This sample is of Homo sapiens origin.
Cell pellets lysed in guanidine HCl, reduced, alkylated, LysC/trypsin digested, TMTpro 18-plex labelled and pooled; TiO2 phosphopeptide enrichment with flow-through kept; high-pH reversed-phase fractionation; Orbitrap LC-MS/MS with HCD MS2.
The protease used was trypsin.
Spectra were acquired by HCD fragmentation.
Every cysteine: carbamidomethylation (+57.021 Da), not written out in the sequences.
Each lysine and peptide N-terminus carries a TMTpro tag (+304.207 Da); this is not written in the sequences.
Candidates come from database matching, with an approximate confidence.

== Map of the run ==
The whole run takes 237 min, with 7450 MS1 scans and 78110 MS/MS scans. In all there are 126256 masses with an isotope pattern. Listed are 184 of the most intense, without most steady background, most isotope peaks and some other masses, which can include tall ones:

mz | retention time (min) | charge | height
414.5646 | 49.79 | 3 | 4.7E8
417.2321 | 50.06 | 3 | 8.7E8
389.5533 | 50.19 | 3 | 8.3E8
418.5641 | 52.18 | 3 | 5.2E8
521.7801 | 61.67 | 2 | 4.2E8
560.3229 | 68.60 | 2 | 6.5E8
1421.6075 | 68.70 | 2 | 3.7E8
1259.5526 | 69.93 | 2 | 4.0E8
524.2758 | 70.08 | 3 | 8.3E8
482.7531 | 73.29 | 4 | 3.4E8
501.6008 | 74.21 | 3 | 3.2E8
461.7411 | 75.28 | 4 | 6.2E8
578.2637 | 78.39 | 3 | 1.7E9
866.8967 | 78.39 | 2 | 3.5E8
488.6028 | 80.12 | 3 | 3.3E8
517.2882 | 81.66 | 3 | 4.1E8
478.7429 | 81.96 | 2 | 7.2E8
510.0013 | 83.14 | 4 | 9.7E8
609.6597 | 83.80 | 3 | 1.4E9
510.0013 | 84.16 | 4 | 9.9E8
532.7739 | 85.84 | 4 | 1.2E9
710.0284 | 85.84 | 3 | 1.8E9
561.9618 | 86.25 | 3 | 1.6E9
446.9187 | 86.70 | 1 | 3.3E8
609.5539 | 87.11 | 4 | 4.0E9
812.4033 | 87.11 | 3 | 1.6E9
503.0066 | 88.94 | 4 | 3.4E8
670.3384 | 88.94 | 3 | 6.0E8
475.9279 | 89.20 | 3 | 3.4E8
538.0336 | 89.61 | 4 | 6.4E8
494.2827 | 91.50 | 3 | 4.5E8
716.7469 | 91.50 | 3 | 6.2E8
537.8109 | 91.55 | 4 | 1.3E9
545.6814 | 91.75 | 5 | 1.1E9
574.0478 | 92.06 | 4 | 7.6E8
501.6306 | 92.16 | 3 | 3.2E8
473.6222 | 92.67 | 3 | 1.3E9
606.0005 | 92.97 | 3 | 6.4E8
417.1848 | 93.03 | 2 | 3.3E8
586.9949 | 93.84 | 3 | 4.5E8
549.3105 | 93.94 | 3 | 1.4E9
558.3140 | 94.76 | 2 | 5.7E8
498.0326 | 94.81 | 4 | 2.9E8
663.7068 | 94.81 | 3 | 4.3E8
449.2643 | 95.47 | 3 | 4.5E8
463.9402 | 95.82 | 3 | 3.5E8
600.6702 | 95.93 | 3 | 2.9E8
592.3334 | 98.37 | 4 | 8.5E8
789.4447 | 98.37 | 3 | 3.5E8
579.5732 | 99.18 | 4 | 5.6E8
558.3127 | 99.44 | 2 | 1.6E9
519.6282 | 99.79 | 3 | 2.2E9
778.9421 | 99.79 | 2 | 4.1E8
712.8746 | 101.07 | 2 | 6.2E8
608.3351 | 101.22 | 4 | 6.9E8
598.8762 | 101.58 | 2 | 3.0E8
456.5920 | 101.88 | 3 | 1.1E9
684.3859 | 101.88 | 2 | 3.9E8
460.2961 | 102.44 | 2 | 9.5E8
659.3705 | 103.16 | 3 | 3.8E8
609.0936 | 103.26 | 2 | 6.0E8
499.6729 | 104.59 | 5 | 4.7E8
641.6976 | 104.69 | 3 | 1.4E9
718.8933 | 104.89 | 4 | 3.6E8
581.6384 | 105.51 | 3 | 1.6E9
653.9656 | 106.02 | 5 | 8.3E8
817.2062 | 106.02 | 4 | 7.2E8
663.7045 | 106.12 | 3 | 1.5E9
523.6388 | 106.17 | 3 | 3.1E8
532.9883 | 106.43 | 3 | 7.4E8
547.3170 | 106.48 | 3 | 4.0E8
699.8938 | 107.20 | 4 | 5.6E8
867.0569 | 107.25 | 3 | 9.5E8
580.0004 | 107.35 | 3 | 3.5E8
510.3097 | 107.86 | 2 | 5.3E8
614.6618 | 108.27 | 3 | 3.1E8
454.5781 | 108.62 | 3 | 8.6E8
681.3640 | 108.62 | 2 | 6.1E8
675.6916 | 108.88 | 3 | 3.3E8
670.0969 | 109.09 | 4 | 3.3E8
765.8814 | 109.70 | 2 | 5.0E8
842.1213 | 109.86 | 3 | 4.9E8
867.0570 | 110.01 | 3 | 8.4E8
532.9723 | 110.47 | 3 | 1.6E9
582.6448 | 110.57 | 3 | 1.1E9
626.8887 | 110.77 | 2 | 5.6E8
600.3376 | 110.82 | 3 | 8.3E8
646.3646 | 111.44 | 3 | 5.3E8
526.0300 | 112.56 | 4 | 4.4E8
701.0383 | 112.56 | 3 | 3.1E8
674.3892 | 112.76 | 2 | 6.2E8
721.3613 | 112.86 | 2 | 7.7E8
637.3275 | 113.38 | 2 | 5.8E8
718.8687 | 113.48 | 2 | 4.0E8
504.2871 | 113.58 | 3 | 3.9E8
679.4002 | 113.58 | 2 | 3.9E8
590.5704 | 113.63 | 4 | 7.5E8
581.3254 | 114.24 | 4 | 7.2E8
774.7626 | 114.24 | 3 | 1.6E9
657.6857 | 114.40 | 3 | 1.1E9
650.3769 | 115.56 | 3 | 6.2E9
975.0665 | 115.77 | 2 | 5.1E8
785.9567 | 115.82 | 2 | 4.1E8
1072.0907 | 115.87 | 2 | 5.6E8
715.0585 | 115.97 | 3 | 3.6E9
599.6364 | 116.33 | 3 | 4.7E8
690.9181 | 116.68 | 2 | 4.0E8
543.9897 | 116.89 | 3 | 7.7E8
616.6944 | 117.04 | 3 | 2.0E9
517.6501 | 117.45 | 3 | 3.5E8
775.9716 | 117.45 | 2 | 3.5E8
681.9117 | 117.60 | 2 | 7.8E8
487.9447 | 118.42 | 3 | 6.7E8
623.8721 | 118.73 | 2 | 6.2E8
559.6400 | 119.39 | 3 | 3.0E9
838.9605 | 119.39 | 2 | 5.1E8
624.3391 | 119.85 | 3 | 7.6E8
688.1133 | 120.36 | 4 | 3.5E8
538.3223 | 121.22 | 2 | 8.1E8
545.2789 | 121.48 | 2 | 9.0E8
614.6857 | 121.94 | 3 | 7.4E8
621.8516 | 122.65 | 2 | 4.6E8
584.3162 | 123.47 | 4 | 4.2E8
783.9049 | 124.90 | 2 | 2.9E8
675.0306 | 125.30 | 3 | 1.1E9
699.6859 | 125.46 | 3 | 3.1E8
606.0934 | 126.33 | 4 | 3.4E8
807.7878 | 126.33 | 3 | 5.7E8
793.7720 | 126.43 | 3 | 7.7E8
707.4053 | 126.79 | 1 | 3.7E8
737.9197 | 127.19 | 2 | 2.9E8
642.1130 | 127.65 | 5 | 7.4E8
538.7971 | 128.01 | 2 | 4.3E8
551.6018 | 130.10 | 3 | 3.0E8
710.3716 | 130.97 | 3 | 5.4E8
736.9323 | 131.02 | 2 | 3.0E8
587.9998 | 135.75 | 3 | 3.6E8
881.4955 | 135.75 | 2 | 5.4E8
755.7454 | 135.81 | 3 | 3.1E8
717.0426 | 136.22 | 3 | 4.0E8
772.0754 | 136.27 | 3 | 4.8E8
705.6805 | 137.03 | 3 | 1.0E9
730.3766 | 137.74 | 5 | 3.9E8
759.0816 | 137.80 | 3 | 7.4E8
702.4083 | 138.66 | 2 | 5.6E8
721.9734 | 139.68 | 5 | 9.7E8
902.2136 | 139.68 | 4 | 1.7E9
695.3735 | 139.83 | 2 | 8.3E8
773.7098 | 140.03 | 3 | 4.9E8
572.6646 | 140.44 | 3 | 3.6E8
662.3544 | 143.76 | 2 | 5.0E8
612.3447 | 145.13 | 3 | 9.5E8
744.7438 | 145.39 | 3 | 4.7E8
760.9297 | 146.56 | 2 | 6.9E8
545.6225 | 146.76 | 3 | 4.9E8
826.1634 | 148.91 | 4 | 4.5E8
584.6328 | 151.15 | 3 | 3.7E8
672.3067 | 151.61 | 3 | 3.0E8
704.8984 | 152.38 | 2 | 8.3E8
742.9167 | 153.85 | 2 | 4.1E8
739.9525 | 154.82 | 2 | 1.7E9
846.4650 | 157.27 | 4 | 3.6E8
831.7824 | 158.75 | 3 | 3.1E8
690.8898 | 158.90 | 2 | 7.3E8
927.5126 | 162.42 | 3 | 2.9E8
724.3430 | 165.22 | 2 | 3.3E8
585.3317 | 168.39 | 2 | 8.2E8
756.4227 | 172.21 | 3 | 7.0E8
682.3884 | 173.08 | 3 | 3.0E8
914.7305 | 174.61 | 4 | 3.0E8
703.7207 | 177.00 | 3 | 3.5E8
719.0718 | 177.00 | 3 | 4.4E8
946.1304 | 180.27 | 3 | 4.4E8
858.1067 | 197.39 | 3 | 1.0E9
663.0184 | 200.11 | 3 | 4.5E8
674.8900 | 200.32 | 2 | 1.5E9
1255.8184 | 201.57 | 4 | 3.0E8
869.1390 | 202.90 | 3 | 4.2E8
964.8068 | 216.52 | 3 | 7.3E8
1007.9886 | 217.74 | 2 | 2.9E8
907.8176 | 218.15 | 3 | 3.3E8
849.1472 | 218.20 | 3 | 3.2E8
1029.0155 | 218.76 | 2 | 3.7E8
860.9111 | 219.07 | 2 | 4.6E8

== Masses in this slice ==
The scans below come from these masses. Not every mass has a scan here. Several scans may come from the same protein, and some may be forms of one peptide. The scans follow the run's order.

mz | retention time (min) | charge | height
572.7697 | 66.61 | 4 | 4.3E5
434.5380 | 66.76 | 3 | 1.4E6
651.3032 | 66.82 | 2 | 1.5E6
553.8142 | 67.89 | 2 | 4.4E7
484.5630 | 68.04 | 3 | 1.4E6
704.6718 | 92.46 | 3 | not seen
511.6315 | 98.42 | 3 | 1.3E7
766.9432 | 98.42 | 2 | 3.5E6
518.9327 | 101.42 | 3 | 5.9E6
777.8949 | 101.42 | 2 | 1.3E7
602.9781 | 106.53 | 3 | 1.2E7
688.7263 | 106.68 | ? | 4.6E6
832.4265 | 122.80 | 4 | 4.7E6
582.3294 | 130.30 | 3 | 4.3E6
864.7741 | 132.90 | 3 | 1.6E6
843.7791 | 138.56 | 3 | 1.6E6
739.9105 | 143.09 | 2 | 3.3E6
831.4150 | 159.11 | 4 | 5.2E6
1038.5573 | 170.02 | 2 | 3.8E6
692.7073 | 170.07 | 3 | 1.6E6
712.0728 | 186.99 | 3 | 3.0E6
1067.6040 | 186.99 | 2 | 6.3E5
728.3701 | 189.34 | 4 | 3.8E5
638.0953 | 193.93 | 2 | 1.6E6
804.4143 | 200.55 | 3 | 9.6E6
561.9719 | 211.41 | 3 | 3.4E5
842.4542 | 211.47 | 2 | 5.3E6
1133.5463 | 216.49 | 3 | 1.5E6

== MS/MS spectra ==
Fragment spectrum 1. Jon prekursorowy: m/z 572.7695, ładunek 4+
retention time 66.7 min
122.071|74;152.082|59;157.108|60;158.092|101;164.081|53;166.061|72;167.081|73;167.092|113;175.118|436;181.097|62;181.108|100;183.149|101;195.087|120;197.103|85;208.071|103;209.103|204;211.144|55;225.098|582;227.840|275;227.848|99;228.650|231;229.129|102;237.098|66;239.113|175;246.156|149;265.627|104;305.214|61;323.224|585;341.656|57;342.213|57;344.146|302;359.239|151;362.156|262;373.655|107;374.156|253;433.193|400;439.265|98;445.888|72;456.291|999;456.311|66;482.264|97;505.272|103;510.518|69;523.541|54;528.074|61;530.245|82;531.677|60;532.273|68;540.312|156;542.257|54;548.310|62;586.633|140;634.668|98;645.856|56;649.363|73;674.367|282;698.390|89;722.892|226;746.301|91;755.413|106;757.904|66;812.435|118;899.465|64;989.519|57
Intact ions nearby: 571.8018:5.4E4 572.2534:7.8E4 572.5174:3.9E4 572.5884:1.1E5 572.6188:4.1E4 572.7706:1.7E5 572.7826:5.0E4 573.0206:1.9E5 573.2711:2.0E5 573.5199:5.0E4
Ranking: {"S[Phospho]HHAPM[Oxidation]SPGSSGGGGQPLAR": "tentative", "SHHAPM[Oxidation]S[Phospho]PGSSGGGGQPLAR": "speculative", "SHHAPM[Oxidation]SPGS[Phospho]SGGGGQPLAR": "speculative"}
Source protein: AT-rich interactive domain-containing protein 1A (ARID1A, O14497)
Peak annotations for the leading candidate:
y1 175.118
y2 246.156
y3 359.239
y4 456.291
y4 2+ 228.650
y7 698.390
y8 755.413
y9 812.435
y10 899.465
y1-H2O 157.108
y1-NH3 158.092
y2-NH3 229.129
y3-NH3 342.213
y4-NH3 439.265
whole tag 305.214

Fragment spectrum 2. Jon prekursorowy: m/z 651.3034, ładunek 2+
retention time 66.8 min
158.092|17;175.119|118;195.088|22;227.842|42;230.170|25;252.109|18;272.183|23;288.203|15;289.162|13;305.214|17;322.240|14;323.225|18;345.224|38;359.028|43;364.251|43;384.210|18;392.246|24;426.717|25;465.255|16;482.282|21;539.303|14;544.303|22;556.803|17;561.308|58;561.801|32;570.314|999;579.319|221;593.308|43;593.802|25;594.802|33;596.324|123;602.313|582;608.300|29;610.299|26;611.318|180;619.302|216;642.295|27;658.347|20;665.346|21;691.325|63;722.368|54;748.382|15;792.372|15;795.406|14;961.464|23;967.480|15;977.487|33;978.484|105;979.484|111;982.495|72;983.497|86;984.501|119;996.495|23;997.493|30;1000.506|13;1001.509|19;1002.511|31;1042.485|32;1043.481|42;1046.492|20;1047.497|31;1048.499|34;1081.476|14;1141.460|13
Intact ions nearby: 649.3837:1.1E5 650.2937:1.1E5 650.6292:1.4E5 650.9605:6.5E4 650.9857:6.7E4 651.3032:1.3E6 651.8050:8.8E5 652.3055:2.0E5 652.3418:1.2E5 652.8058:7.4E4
Ranking: {"SM[Oxidation]S[Phospho]GGHGLR": "good"}
Source protein: Tuberin (TSC2, P49815)
Peak annotations:
y1 175.119
y2 288.203
y3 345.224
y4 482.282
y5 539.303
y6 596.324
b1 392.246
y1-NH3 158.092
y4-NH3 465.255
y7-H3PO4 665.346
b3-H3PO4 608.300
a1 364.251
p-H3PO4 2+ 602.313
p-CH4SO 2+ 619.302
p-H2O 2+ 642.295
GGH internal 252.109
whole tag 305.214

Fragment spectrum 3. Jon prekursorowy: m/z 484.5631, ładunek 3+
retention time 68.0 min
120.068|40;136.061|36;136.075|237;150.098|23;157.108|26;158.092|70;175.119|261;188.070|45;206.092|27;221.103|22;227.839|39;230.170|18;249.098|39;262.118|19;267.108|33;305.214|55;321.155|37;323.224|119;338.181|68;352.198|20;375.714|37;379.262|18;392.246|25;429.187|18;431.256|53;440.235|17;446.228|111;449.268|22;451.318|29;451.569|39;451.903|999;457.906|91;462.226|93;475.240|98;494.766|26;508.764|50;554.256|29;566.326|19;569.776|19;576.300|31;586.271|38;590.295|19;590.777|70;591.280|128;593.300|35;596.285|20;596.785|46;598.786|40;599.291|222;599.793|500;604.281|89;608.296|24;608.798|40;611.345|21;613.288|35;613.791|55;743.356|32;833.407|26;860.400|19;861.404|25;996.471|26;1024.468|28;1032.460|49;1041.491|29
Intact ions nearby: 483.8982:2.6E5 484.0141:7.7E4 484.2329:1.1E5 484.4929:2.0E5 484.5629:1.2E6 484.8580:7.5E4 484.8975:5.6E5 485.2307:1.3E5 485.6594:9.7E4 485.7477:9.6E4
Ranking: {"GS[Phospho]YREHYR": "firm"}
Source protein: Dual specificity protein kinase CLK2 (CLK2, P49760)
Peak annotations:
y1 175.119
y2 338.181
y3 475.240
y4 604.281
y6 2+ 462.226
y1-H2O 157.108
y1-NH3 158.092
y2-NH3 321.155
y4-H2O 586.271
y5-NH3 743.356
b2-H3PO4 431.256
b4-H3PO4 2+ 375.714
b5-H3PO4 2+ 440.235
b6-H3PO4 2+ 508.764
b7-H3PO4 2+ 590.295
p-H3PO4 3+ 451.903
EH-H2O internal 249.098
EH internal 267.108
imm Y 136.075
whole tag 305.214

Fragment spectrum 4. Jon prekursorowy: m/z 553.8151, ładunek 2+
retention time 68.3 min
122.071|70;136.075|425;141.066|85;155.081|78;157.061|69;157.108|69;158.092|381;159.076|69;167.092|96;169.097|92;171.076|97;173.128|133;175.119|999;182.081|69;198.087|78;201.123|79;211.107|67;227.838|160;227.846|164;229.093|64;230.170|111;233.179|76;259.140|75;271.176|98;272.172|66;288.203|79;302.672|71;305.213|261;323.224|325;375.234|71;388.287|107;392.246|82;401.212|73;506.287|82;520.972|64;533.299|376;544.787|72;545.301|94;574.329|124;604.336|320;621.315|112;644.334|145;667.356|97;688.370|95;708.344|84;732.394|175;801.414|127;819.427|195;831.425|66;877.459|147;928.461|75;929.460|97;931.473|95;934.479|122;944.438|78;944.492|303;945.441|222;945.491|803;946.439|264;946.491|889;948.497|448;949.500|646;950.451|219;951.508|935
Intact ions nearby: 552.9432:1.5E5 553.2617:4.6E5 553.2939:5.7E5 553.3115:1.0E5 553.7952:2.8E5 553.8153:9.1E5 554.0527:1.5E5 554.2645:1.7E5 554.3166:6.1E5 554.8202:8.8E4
Ranking: {"NNAQSIR": "firm"}
Source protein: Guanine nucleotide-binding protein-like 3 (GNL3, Q9BVP2)
Peak annotations:
y1 175.119
y2 288.203
y3 375.234
y5 574.329
y6 688.370
b2 533.299
b3 604.336
b4 732.394
b5 819.427
y1-H2O 157.108
y1-NH3 158.092
y2-NH3 271.176
b5-H2O 801.414
p-NH3 2+ 545.301
whole tag 305.213

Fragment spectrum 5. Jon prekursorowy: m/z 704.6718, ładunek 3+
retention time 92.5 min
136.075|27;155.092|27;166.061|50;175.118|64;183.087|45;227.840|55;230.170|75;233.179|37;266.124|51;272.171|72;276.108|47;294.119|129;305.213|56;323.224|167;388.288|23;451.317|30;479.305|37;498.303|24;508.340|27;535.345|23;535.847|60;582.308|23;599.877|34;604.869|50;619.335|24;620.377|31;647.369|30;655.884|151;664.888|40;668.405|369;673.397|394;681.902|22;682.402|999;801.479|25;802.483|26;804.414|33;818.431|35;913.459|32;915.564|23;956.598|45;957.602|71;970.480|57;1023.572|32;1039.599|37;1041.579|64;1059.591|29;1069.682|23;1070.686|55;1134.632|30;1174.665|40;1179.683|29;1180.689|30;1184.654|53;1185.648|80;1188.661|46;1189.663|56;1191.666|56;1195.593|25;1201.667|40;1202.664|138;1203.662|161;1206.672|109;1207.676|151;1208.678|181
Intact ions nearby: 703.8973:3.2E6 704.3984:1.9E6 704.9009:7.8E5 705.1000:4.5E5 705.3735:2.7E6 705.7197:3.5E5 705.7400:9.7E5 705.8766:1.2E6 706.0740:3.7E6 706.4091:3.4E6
Ranking: {"QSTGS[Phospho]APQGPAYHGVNR at M+1": "speculative", "QS[Phospho]TGSAPQGPAYHGVNR at M+1": "speculative"}
Source protein: AT-rich interactive domain-containing protein 1A (ARID1A, O14497), if the peptide is right
Peak annotations for the leading candidate:
y1 175.118
y5 582.308
y8 913.459
y9 970.480
y11 1195.593
b6-H3PO4 818.431
imm Y 136.075
whole tag 305.213

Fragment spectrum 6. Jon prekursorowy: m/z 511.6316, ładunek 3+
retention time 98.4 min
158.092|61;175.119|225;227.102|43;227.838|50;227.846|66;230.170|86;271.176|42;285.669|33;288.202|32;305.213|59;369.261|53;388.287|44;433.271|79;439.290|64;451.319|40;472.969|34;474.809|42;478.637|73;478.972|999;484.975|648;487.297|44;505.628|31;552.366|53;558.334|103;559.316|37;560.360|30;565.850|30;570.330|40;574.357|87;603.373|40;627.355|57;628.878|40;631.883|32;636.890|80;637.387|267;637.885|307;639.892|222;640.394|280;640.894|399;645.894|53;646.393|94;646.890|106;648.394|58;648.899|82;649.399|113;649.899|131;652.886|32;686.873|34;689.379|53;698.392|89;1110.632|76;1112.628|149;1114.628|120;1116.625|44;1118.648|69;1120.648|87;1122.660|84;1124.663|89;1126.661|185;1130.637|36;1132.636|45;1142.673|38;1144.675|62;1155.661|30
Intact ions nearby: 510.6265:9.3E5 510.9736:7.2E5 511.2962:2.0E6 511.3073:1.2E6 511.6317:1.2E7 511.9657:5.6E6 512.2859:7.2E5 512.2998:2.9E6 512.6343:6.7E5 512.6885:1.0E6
Ranking: {"KAS[Phospho]AAQLR": "firm"}
Source protein: NEDD8-conjugating enzyme Ubc12 (UBE2M, P61081)
Peak annotations:
y1 175.119
y2 288.202
y4 487.297
y5 558.334
b1 2+ 369.261
b5 2+ 559.316
y1-NH3 158.092
y2-NH3 271.176
y6-H3PO4 627.355
y7-H3PO4 698.392
b3-H3PO4 2+ 439.290
b4-H3PO4 2+ 474.809
b6-H3PO4 2+ 574.357
p-H3PO4 3+ 478.972
p-H2O 3+ 505.628
whole tag 305.213

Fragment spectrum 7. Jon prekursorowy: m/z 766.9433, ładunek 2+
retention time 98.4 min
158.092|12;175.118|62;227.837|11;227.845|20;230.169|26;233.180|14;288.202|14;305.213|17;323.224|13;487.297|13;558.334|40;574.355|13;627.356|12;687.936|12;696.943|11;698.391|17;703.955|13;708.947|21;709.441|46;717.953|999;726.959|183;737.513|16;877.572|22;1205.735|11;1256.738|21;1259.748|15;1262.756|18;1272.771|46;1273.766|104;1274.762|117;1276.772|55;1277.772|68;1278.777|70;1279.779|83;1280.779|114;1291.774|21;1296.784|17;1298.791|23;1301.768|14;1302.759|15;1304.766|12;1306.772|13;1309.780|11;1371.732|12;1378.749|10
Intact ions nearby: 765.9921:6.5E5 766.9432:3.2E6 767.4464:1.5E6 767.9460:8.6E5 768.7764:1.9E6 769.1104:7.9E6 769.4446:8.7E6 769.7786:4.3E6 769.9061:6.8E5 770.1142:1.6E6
The same neutral mass as scan 6, in a different charge state and at about the same time. Recurring here: scan 6's y1, y2, y4 and y5.
Ranking: {"KAS[Phospho]AAQLR": "firm"}
Source protein: NEDD8-conjugating enzyme Ubc12 (UBE2M, P61081)
Peak annotations:
y1 175.118
y2 288.202
y4 487.297
y5 558.334
b1 737.513
y1-NH3 158.092
y6-H3PO4 627.356
y7-H3PO4 698.391
b3-H3PO4 877.572
b6-H3PO4 2+ 574.355
p-H3PO4 2+ 717.953
whole tag 305.213

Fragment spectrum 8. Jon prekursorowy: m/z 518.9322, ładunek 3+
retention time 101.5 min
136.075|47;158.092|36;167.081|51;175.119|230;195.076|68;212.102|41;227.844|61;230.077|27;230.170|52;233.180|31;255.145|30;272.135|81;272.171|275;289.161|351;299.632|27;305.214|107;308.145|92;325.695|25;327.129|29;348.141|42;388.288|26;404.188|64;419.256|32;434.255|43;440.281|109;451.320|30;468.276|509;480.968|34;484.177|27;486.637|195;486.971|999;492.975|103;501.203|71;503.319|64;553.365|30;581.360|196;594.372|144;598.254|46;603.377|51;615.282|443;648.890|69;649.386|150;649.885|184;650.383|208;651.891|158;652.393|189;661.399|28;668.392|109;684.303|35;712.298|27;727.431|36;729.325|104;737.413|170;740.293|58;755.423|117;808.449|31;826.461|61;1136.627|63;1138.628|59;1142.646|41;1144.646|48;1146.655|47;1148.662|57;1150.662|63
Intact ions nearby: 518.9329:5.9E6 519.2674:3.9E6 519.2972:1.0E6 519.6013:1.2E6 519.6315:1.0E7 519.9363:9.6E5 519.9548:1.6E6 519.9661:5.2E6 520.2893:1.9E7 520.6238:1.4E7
Ranking: {"YLSSANPNDNR": "firm"}
Source protein: Rho-associated protein kinase 1 (ROCK1, Q13464)
Peak annotations:
y1 175.119
y2 289.161
y3 404.188
y5 615.282
y5 2+ 308.145
y6 729.325
b1 468.276
b2 581.360
b3 668.392
b4 755.423
b5 826.461
y1-NH3 158.092
y2-NH3 272.135
y4-NH3 501.203
y5-NH3 598.254
y5-NH3 2+ 299.632
y6-NH3 712.298
b3-H2O 650.383
b4-H2O 737.413
b5-H2O 808.449
a1 440.281
a2 553.365
a4 727.431
NP internal 212.102
ND internal 230.077
PND internal 327.129
imm Y 136.075
whole tag 305.214

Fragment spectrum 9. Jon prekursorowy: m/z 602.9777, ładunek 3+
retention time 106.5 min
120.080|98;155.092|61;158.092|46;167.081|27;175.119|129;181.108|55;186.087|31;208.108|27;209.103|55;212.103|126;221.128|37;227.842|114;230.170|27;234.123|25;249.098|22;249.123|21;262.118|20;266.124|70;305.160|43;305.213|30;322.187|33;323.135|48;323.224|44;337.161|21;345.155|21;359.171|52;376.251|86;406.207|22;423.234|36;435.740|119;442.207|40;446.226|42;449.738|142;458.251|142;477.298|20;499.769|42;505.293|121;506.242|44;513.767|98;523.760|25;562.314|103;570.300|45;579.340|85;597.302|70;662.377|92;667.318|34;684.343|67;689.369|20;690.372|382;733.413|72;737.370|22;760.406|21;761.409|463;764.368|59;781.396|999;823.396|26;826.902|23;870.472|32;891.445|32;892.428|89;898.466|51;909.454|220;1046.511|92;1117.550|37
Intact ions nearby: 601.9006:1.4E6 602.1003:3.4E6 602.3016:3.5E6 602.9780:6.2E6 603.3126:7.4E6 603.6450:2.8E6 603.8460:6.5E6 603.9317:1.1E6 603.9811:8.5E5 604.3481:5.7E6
Ranking: {"AEGQAHQPNFTFR": "firm"}
Source protein: RISC-loading complex subunit TARBP2 (TARBP2, Q15633)
Peak annotations:
y1 175.119
y2 322.187
y3 423.234
y4 570.300
y5 684.343
y6 781.396
y7 909.454
y8 1046.511
y8 2+ 523.760
y9 1117.550
b1 376.251
b2 505.293
b3 562.314
b4 690.372
b5 761.409
b6 898.466
b6 2+ 449.738
b7 2+ 513.767
y1-NH3 158.092
y2-NH3 305.160
y3-NH3 406.207
y5-NH3 667.318
y6-NH3 764.368
y7-H2O 891.445
y7-NH3 892.428
y7-H2O 2+ 446.226
a2 477.298
a4 662.377
a5 733.413
a6 870.472
p-NH3 3+ 597.302
AH-CO internal 181.108
GQ internal 186.087
AH internal 209.103
PN internal 212.103
FT-CO internal 221.128
NF-CO internal 234.123
FT internal 249.123
NF internal 262.118
HQ internal 266.124
QAH internal 337.161
PNF internal 359.171
imm F 120.080
whole tag 305.213

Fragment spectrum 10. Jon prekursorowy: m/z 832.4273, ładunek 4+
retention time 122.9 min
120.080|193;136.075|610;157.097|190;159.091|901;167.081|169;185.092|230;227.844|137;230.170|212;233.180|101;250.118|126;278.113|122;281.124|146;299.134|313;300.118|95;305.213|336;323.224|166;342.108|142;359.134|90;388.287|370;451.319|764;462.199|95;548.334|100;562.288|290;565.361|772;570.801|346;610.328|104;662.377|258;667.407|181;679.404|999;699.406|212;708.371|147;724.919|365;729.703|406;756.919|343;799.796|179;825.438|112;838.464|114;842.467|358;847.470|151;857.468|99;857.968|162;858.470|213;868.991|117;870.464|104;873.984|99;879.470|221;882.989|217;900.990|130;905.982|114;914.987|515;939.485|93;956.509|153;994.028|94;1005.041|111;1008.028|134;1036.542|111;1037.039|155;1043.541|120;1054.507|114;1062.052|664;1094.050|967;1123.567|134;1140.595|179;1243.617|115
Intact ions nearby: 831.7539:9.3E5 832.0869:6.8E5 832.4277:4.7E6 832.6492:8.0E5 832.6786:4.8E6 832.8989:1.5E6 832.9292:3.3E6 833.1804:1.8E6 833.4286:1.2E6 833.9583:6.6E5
Ranking: {"RKM[Oxidation]EIDDGTSAWGDPSNYNNK": "firm"}
Source protein: Trinucleotide repeat-containing gene 6C protein (TNRC6C, Q9HCJ0)
Peak annotations:
y1 451.319
y2 565.361
y3 679.404
y4 842.467
y5 956.509
y6 1043.541
y7 1140.595
y7 2+ 570.801
b6 2+ 699.406
b7 2+ 756.919
b10 2+ 879.470
b11 2+ 914.987
b11 3+ 610.328
b12 2+ 1008.028
b13 2+ 1036.542
b14 2+ 1094.050
b14 3+ 729.703
y2-NH3 548.334
y3-NH3 662.377
y4-NH3 825.438
y5-NH3 939.485
y7-NH3 1123.567
y7-NH3 2+ 562.288
b10-H2O 2+ 870.464
b11-H2O 2+ 905.982
PS-CO internal 157.097
PS-H2O internal 167.081
PS internal 185.092
NY-CO internal 250.118
NY internal 278.113
PSN-H2O internal 281.124
PSN internal 299.134
DPS internal 300.118
WGD internal 359.134
PSNY internal 462.199
imm Y 136.075
imm W 159.091
whole tag 305.213
b13 2+ M+1 1037.039

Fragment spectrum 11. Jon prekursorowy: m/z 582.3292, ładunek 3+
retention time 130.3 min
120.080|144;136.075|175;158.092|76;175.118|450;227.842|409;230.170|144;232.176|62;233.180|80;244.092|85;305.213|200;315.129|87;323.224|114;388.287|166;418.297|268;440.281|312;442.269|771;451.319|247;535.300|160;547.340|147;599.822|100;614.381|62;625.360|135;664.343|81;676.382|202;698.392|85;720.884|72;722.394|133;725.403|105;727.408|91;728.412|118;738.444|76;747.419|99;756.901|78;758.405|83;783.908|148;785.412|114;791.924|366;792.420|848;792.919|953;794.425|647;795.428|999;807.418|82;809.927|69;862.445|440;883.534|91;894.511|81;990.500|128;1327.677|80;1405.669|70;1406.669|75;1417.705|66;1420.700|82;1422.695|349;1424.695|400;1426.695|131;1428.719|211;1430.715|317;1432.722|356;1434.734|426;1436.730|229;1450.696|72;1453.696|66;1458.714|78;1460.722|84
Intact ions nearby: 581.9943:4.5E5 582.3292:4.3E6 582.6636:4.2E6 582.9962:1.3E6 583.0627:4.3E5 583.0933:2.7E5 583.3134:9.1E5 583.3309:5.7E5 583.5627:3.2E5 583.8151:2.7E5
Ranking: {"LEEAN[Deamidated]SMLTK": "good"}
Source protein: Rho-associated protein kinase 1 (ROCK1, Q13464)
Peak annotations:
y1 451.319
y5 883.534
y5 2+ 442.269
y7 2+ 535.300
y8 2+ 599.822
y9 1327.677
y9 2+ 664.343
b1 418.297
b2 547.340
b3 676.382
b4 747.419
b5 862.445
whole tag 305.213

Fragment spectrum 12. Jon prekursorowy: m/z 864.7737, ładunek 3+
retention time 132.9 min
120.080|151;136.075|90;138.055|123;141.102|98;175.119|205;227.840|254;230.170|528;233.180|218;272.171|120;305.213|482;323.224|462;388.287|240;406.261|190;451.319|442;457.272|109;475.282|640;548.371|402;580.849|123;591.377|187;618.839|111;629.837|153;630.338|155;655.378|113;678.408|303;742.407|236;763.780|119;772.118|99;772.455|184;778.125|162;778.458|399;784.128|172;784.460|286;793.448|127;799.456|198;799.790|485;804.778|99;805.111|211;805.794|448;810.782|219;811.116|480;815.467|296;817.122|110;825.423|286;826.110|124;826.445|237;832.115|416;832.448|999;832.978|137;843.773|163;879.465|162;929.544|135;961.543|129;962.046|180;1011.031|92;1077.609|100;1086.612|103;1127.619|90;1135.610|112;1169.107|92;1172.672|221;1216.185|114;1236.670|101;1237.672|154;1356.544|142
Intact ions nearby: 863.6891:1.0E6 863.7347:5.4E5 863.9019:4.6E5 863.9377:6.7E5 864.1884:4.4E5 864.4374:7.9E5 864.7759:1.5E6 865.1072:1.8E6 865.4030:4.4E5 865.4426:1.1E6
Ranking: {"TS[Phospho]PSKS[Phospho]PFLHSGM[Oxidation]K": "fair", "TS[Phospho]PS[Phospho]KSPFLHSGM[Oxidation]K": "speculative"}
Source protein: AT-rich interactive domain-containing protein 1A (ARID1A, O14497)
Peak annotations for the leading candidate:
y1 451.319
y3 655.378
y4 742.407
y5 879.465
y8 1236.670
y8 2+ 618.839
b1 406.261
y3-CH4SO 591.377
y4-CH4SO 678.408
y5-CH4SO 815.467
y8-CH4SO 1172.672
y12-H3PO4 2+ 961.543
b2-H3PO4 475.282
b6-H3PO4 2+ 629.837
p-H3PO4 3+ 832.115
imm F 120.080
whole tag 305.213
b6-H3PO4 2+ M+1 630.338
p-H3PO4 3+ M+1 832.448
y12-H3PO4 2+ M+1 962.046

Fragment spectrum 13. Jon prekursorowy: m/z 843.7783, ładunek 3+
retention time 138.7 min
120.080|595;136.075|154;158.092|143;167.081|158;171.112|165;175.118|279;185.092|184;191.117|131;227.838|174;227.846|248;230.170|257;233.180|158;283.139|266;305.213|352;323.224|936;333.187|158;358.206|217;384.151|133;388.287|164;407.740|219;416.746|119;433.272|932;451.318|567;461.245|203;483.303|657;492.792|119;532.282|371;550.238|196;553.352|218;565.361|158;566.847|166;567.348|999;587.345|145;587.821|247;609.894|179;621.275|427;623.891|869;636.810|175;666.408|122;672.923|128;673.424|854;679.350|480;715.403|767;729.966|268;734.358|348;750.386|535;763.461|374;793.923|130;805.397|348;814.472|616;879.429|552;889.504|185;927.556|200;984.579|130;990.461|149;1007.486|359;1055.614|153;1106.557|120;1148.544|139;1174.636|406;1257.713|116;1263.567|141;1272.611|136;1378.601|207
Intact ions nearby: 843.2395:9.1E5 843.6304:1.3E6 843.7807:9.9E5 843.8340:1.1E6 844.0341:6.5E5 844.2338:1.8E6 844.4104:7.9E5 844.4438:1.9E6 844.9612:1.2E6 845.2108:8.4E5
Ranking: {"QPGQVIGATTPSTGS[Phospho]PTNK": "firm"}
Source protein: YEATS domain-containing protein 2 (YEATS2, Q9ULM3)
Peak annotations:
y1 451.318
y2 565.361
y3 666.408
y4 763.461
y9 1272.611
y9 2+ 636.810
b1 433.272
b3 587.345
b4 715.403
b5 814.472
b6 927.556
b7 984.579
b8 1055.614
b10 1257.713
y5-H3PO4 2+ 416.746
y6-H3PO4 889.504
y9-H3PO4 1174.636
y9-H3PO4 2+ 587.821
PGQ internal 283.139
whole tag 305.213

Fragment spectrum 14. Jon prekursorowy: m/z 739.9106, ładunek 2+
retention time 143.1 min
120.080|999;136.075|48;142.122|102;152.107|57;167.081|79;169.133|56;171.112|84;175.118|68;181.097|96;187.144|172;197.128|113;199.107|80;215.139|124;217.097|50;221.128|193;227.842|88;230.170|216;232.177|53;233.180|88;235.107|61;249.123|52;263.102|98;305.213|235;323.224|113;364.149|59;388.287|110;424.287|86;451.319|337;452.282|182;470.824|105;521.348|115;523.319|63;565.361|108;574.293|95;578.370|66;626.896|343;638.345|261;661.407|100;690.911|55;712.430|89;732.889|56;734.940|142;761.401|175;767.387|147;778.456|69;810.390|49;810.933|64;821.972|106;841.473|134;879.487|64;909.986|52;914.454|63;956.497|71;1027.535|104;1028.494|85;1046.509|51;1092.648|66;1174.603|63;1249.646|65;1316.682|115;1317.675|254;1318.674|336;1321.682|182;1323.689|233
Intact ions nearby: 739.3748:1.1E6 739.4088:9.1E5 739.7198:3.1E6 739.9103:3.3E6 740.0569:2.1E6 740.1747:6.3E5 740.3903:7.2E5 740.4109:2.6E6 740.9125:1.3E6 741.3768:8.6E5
Ranking: {"FADEFNK": "firm"}
Source protein: Serine hydrolase BPHL (BPHL, Q86WA6)
Peak annotations:
y1 451.319
y2 565.361
y3 712.430
y4 841.473
y5 956.497
y6 1027.535
b1 452.282
b2 523.319
b3 638.345
b4 767.387
b5 914.454
b6 1028.494
a1 424.287
imm F 120.080
whole tag 305.213

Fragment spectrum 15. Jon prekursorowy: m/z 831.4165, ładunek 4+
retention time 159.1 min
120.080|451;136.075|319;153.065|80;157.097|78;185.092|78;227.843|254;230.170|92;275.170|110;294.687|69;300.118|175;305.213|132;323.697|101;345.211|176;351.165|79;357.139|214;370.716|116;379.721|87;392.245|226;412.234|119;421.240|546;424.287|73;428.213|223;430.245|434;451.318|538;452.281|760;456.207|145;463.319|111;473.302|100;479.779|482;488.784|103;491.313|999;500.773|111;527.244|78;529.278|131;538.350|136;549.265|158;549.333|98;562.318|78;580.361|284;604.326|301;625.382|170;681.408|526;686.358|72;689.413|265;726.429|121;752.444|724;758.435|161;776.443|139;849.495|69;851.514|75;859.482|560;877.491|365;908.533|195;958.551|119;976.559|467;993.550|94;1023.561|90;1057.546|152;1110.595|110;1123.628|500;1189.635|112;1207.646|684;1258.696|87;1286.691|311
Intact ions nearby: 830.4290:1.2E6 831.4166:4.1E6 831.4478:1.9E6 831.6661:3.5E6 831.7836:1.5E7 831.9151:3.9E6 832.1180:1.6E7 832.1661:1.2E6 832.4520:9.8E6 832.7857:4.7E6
Ranking: {"FPPPQELSQDSFGSQASSAPSM[Oxidation]TSSK": "good"}
Source protein: AT-rich interactive domain-containing protein 1A (ARID1A, O14497)
Peak annotations:
y1 451.318
y2 538.350
y3 625.382
y4 726.429
y7 1057.546
y7 2+ 529.278
b1 452.281
b2 549.333
y7-CH4SO 993.550
a1 424.287
imm F 120.080
whole tag 305.213
Likely also present: SVPTSTVFYPSDGVATEK, 3+, precursor 831.78. Ions: b2 491.313, y2 580.361, y3 681.408, b4 689.413, y4 752.444, b5 776.443, y5 851.514, b6 877.491, y6 908.533, b7 976.559, y7 1023.561, y8 1110.595, b8 1123.628, y9 1207.646, b9 1286.691

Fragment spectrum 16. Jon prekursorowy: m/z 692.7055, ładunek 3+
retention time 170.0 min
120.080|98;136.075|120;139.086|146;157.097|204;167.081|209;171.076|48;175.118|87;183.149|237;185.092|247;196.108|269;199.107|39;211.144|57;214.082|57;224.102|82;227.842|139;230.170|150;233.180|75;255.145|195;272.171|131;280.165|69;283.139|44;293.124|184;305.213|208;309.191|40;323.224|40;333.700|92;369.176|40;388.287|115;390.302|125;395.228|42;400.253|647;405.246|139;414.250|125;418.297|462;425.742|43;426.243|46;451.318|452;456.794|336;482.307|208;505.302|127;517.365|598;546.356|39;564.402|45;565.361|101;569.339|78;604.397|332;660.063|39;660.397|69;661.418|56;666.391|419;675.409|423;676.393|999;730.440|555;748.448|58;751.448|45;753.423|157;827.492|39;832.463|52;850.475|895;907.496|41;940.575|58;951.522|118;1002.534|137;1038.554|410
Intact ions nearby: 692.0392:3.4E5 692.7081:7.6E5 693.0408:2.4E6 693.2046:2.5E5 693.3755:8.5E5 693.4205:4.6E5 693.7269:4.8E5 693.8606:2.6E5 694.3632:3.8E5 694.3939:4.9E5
Ranking: {"IVSGS[Phospho]PISTPSPSPLPR": "firm"}
Source protein: YEATS domain-containing protein 2 (YEATS2, Q9ULM3)
Peak annotations:
y1 175.118
y2 272.171
y4 482.307
y5 569.339
y6 666.391
y6 2+ 333.700
y7 753.423
y8 850.475
y8 2+ 425.742
y9 951.522
b1 418.297
b2 517.365
b3 604.397
b4 661.418
b7 1038.554
y2-NH3 255.145
y8-H2O 832.463
b5-H3PO4 730.440
b6-H3PO4 827.492
b7-H3PO4 940.575
a1 390.302
PS-CO internal 157.097
PS-H2O internal 167.081
PI-CO internal 183.149
PS internal 185.092
TP internal 199.107
PI internal 211.144
PSPS internal 369.176
PSPL internal 395.228
whole tag 305.213
y8 2+ M+1 426.243

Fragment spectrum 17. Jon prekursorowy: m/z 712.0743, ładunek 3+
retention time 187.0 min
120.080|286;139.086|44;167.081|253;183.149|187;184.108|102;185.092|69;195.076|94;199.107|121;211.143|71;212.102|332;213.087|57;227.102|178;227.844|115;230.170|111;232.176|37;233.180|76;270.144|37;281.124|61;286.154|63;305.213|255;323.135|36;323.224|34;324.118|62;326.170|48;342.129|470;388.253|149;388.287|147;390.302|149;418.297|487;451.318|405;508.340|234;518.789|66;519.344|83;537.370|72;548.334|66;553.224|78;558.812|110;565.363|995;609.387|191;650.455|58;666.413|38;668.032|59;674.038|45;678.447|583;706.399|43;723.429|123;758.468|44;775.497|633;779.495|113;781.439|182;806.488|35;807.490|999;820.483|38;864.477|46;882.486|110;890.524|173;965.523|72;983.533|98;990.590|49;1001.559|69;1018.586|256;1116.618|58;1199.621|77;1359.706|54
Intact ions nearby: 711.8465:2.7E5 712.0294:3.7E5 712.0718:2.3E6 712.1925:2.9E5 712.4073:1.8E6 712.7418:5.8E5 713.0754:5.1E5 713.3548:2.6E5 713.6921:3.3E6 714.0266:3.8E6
Ranking: {"LFLEPNPEDPLNK": "firm"}
Source protein: NEDD8-conjugating enzyme Ubc12 (UBE2M, P61081)
Peak annotations:
y1 451.318
y4 775.497
y4 2+ 388.253
y5 890.524
y7 1116.618
y7 2+ 558.812
b1 418.297
b2 565.363
b3 678.447
b4 807.490
b6 1018.586
b9 1359.706
y2-NH3 548.334
y4-NH3 758.468
b6-NH3 1001.559
a1 390.302
a2 537.370
a3 650.455
a4 779.495
a6 990.590
p-NH3 3+ 706.399
PL-CO internal 183.149
PN-CO internal 184.108
DP-CO internal 185.092
EP-CO internal 199.107
PL internal 211.143
PN internal 212.102
DP internal 213.087
EP internal 227.102
PED-H2O internal 324.118
DPL internal 326.170
PED internal 342.129
PNPED internal 553.224
imm F 120.080
whole tag 305.213

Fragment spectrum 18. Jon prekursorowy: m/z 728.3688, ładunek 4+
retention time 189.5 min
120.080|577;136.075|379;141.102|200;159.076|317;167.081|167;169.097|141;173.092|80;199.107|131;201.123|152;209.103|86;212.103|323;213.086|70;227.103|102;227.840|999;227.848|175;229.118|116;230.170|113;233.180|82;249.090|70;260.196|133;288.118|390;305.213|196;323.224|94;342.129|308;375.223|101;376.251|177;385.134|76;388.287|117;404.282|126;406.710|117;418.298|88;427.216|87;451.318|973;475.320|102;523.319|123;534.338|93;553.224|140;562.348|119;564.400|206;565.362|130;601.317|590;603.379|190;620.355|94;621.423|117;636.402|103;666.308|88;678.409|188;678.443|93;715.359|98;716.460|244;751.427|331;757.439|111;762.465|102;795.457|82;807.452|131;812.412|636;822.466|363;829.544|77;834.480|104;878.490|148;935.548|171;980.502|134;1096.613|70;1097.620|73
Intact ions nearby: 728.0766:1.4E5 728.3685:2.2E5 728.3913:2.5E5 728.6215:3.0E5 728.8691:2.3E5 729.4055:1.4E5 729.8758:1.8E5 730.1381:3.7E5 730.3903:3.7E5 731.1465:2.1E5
Ranking: unassigned

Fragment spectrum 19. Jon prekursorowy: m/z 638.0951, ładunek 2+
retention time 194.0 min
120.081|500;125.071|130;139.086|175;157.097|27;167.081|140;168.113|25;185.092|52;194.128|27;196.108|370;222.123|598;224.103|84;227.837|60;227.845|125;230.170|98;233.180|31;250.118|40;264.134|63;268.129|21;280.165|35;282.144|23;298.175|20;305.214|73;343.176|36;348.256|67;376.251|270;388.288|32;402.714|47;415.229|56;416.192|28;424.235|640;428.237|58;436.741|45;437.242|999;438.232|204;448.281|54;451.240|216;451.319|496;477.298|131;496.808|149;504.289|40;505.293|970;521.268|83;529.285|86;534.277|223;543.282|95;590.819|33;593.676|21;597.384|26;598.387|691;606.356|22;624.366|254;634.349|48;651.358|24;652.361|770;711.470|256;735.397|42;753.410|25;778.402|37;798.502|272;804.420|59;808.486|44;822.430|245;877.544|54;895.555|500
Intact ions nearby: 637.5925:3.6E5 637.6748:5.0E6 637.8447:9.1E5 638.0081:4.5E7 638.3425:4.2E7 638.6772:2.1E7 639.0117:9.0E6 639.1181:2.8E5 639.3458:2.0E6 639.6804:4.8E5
Ranking: unassigned

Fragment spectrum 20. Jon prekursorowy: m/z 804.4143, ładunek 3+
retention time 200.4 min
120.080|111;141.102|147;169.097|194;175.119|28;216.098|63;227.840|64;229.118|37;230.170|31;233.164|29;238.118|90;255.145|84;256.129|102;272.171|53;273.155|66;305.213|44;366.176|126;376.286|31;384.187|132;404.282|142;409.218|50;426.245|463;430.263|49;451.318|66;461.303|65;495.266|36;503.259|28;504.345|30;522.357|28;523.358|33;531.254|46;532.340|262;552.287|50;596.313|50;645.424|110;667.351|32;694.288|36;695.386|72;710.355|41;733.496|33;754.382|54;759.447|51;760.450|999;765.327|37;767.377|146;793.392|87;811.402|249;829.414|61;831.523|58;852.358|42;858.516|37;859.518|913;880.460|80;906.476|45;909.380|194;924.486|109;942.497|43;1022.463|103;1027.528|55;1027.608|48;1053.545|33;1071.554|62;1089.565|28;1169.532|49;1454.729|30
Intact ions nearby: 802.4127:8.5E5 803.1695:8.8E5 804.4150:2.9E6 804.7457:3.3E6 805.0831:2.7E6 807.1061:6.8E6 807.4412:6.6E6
Ranking: {"VGALDVPASQFLGSATS[Phospho]PGPR": "firm"}
Source protein: Tuberin (TSC2, P49815)
Peak annotations:
y1 175.119
y2 272.171
y4 426.245
y6 694.288
y7 765.327
y8 852.358
y9 909.380
y10 1022.463
y11 1169.532
b1 404.282
b2 461.303
b3 532.340
b4 645.424
b5 760.450
b6 859.518
b8 1027.608
y2-NH3 255.145
y4-NH3 409.218
y5-H3PO4 495.266
y6-H3PO4 596.313
y7-H3PO4 667.351
y8-H3PO4 754.382
y9-H3PO4 811.402
y10-H3PO4 924.486
y11-H3PO4 1071.554
y15-H3PO4 1454.729
a1 376.286
a3 504.345
a6 831.523
PA-CO internal 141.102
PA internal 169.097
SQ internal 216.098
LD internal 229.118
PAS-H2O internal 238.118
PAS internal 256.129
PASQ internal 384.187
PASQF internal 531.254
imm F 120.080
whole tag 305.213

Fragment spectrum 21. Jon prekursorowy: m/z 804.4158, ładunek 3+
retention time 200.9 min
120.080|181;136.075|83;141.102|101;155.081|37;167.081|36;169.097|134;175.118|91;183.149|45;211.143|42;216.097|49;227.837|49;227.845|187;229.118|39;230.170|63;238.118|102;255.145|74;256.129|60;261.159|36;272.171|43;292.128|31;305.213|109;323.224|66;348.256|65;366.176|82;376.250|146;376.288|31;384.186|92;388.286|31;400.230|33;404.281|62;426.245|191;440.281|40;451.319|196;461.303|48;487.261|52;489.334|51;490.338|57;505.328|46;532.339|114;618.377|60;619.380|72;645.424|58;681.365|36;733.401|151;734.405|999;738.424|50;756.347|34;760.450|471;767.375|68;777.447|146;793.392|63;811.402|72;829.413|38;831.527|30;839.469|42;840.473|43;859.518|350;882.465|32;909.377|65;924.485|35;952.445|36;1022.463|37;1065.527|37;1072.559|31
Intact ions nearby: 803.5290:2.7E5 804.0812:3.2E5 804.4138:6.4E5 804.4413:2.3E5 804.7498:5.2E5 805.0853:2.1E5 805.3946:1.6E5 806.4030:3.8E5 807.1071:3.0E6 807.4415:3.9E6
The same precursor as scan 20 and at about the same time. Shared peaks include scan 20's b4, b5, b6, y1, y2, y4, y9 and y10.
Ranking: {"VGALDVPASQFLGSATS[Phospho]PGPR": "fair", "VGALDVPASQFLGS[Phospho]ATSPGPR": "speculative", "VGALDVPASQFLGSAT[Phospho]SPGPR": "speculative"}
Source protein: Tuberin (TSC2, P49815)
Peak annotations for the leading candidate:
y1 175.118
y2 272.171
y4 426.245
y9 909.377
y10 1022.463
b1 404.281
b2 461.303
b3 532.339
b4 645.424
b5 760.450
b6 859.518
y2-NH3 255.145
y9-H3PO4 811.402
y10-H3PO4 924.485
a1 376.288
a6 831.527
GSA internal 216.097
PAS-H2O internal 238.118
PAS internal 256.129
PASQ internal 384.186
imm F 120.080
whole tag 305.213

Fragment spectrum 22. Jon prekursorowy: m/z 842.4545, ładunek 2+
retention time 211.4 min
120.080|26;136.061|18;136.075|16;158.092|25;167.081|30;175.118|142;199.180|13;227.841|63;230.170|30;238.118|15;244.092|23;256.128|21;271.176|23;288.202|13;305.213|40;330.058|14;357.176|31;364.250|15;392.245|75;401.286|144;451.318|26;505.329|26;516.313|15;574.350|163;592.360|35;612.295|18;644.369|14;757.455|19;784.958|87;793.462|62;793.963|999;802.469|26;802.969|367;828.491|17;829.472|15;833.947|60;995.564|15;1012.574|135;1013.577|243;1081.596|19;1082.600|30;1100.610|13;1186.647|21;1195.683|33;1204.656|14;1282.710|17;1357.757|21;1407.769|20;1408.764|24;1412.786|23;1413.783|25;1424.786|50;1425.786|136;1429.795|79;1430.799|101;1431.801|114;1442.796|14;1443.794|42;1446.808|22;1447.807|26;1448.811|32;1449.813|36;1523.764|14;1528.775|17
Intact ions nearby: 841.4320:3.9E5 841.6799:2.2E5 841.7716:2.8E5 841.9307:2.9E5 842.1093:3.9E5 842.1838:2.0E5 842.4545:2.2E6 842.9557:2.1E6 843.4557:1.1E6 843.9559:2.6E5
Ranking: {"SIS[Phospho]PSALQDLLR": "firm"}
Source protein: CREB-binding protein (CREBBP, Q92793)
Peak annotations:
y1 175.118
y2 288.202
y3 401.286
y4 516.313
y5 644.369
y6 757.455
y7 828.491
y9 1012.574
b1 392.245
b2 505.329
y1-NH3 158.092
y2-NH3 271.176
y10-H3PO4 1081.596
b3-H3PO4 574.350
b6-H3PO4 829.472
a1 364.250
p-H3PO4 2+ 793.462
PSA-H2O internal 238.118
PSA internal 256.128
LQD internal 357.176
PSALQD internal 612.295
whole tag 305.213

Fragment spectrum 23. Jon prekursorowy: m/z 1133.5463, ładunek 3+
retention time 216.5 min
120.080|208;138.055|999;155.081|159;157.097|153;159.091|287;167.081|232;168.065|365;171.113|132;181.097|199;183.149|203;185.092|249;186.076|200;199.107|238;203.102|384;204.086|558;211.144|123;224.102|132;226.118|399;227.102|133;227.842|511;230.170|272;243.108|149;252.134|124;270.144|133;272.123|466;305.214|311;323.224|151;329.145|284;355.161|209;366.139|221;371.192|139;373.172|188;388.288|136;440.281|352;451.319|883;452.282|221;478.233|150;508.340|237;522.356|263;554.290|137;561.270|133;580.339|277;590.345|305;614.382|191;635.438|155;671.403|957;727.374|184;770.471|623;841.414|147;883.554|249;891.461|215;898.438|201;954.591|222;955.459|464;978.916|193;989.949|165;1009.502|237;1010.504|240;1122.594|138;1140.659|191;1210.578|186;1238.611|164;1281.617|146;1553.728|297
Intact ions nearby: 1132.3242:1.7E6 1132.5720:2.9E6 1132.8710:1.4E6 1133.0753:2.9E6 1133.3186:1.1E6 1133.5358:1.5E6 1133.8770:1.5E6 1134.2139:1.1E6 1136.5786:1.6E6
Ranking: {"FGAM[Oxidation]GGGGPSAAGGGTPQPTATPTLNQLLTS[Phospho]PS": "fair", "FGAM[Oxidation]GGGGPSAAGGGTPQPTAT[Phospho]PTLNQLLTSPS": "speculative", "FGAM[Oxidation]GGGGPSAAGGGTPQPT[Phospho]ATPTLNQLLTSPS": "speculative"}
Source protein: AT-rich interactive domain-containing protein 1A (ARID1A, O14497)
Peak annotations for the leading candidate:
y2 203.102
b1 452.282
b3 580.339
b4 727.374
b6 841.414
b7 898.438
b8 955.459
b11 1210.578
b12 1281.617
b16 1553.728
y2-H2O 185.092
y3-H3PO4 272.123
y4-H3PO4 373.172
b8-CH4SO 891.461
AGGG internal 243.108
PTA-H2O internal 252.134
PTA internal 270.144
PTAT internal 371.192
PTLNQ internal 554.290
imm F 120.080
whole tag 305.214

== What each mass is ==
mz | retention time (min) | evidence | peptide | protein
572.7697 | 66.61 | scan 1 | S[Phospho]HHAPM[Oxidation]SPGSSGGGGQPLAR (site uncertain) | ARID1A
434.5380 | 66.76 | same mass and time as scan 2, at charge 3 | SM[Oxidation]S[Phospho]GGHGLR | TSC2
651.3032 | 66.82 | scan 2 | SM[Oxidation]S[Phospho]GGHGLR | TSC2
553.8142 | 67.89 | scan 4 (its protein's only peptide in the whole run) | NNAQSIR | GNL3 (rests on one peptide)
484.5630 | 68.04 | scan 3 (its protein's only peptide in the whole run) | GS[Phospho]YREHYR | CLK2 (rests on one peptide)
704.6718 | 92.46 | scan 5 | QSTGS[Phospho]APQGPAYHGVNR at M+1 (only a guess) | ARID1A, if the peptide is right
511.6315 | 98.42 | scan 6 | KAS[Phospho]AAQLR | UBE2M
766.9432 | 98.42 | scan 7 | KAS[Phospho]AAQLR | UBE2M
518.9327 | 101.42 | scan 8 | YLSSANPNDNR | ROCK1
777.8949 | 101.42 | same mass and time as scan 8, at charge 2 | YLSSANPNDNR | ROCK1
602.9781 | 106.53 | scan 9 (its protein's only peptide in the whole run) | AEGQAHQPNFTFR | TARBP2 (rests on one peptide)
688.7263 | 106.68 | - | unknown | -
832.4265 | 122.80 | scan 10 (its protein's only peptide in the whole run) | RKM[Oxidation]EIDDGTSAWGDPSNYNNK | TNRC6C (rests on one peptide)
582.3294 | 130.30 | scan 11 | LEEAN[Deamidated]SMLTK | ROCK1
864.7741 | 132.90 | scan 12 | TS[Phospho]PSKS[Phospho]PFLHSGM[Oxidation]K (site uncertain) | ARID1A
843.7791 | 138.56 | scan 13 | QPGQVIGATTPSTGS[Phospho]PTNK | YEATS2
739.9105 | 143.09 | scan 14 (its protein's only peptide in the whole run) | FADEFNK | BPHL (rests on one peptide)
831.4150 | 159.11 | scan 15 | FPPPQELSQDSFGSQASSAPSM[Oxidation]TSSK | ARID1A
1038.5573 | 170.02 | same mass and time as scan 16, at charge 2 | IVSGS[Phospho]PISTPSPSPLPR | YEATS2
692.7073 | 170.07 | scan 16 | IVSGS[Phospho]PISTPSPSPLPR | YEATS2
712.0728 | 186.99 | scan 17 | LFLEPNPEDPLNK | UBE2M
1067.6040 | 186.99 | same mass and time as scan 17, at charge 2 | LFLEPNPEDPLNK | UBE2M
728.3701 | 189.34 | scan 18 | unknown | -
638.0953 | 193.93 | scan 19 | unknown | -
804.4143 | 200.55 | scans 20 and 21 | VGALDVPASQFLGSATS[Phospho]PGPR | TSC2
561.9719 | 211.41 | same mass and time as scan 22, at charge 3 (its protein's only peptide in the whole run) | SIS[Phospho]PSALQDLLR | CREBBP (rests on one peptide)
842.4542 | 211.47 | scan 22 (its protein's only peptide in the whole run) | SIS[Phospho]PSALQDLLR | CREBBP (rests on one peptide)
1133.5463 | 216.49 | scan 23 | FGAM[Oxidation]GGGGPSAAGGGTPQPTATPTLNQLLTS[Phospho]PS (site uncertain) | ARID1A

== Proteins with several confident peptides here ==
- Scans 1, 12, 15 and 23: 4 peptides of AT-rich interactive domain-containing protein 1A (ARID1A, O14497). These scans cover residues 271-303, 357-376, 597-622 and 1599-1612 of its 2285 residues. Scan 5 may belong here too.
- Scans 2, 20 and 21: 2 peptides of Tuberin (TSC2, P49815). These scans cover residues 1130-1159 of its 1807 residues.
- Scans 6, 7 and 17: 2 peptides of NEDD8-conjugating enzyme Ubc12 (UBE2M, P61081). These scans cover residues 26-33 and 135-147 of its 183 residues.
- Scans 8 and 11: 2 peptides of Rho-associated protein kinase 1 (ROCK1, Q13464). These scans cover residues 405-415 and 941-950 of its 1354 residues.
- Scans 13 and 16: 2 peptides of YEATS domain-containing protein 2 (YEATS2, Q9ULM3). These scans cover residues 461-477 and 505-523 of its 1422 residues.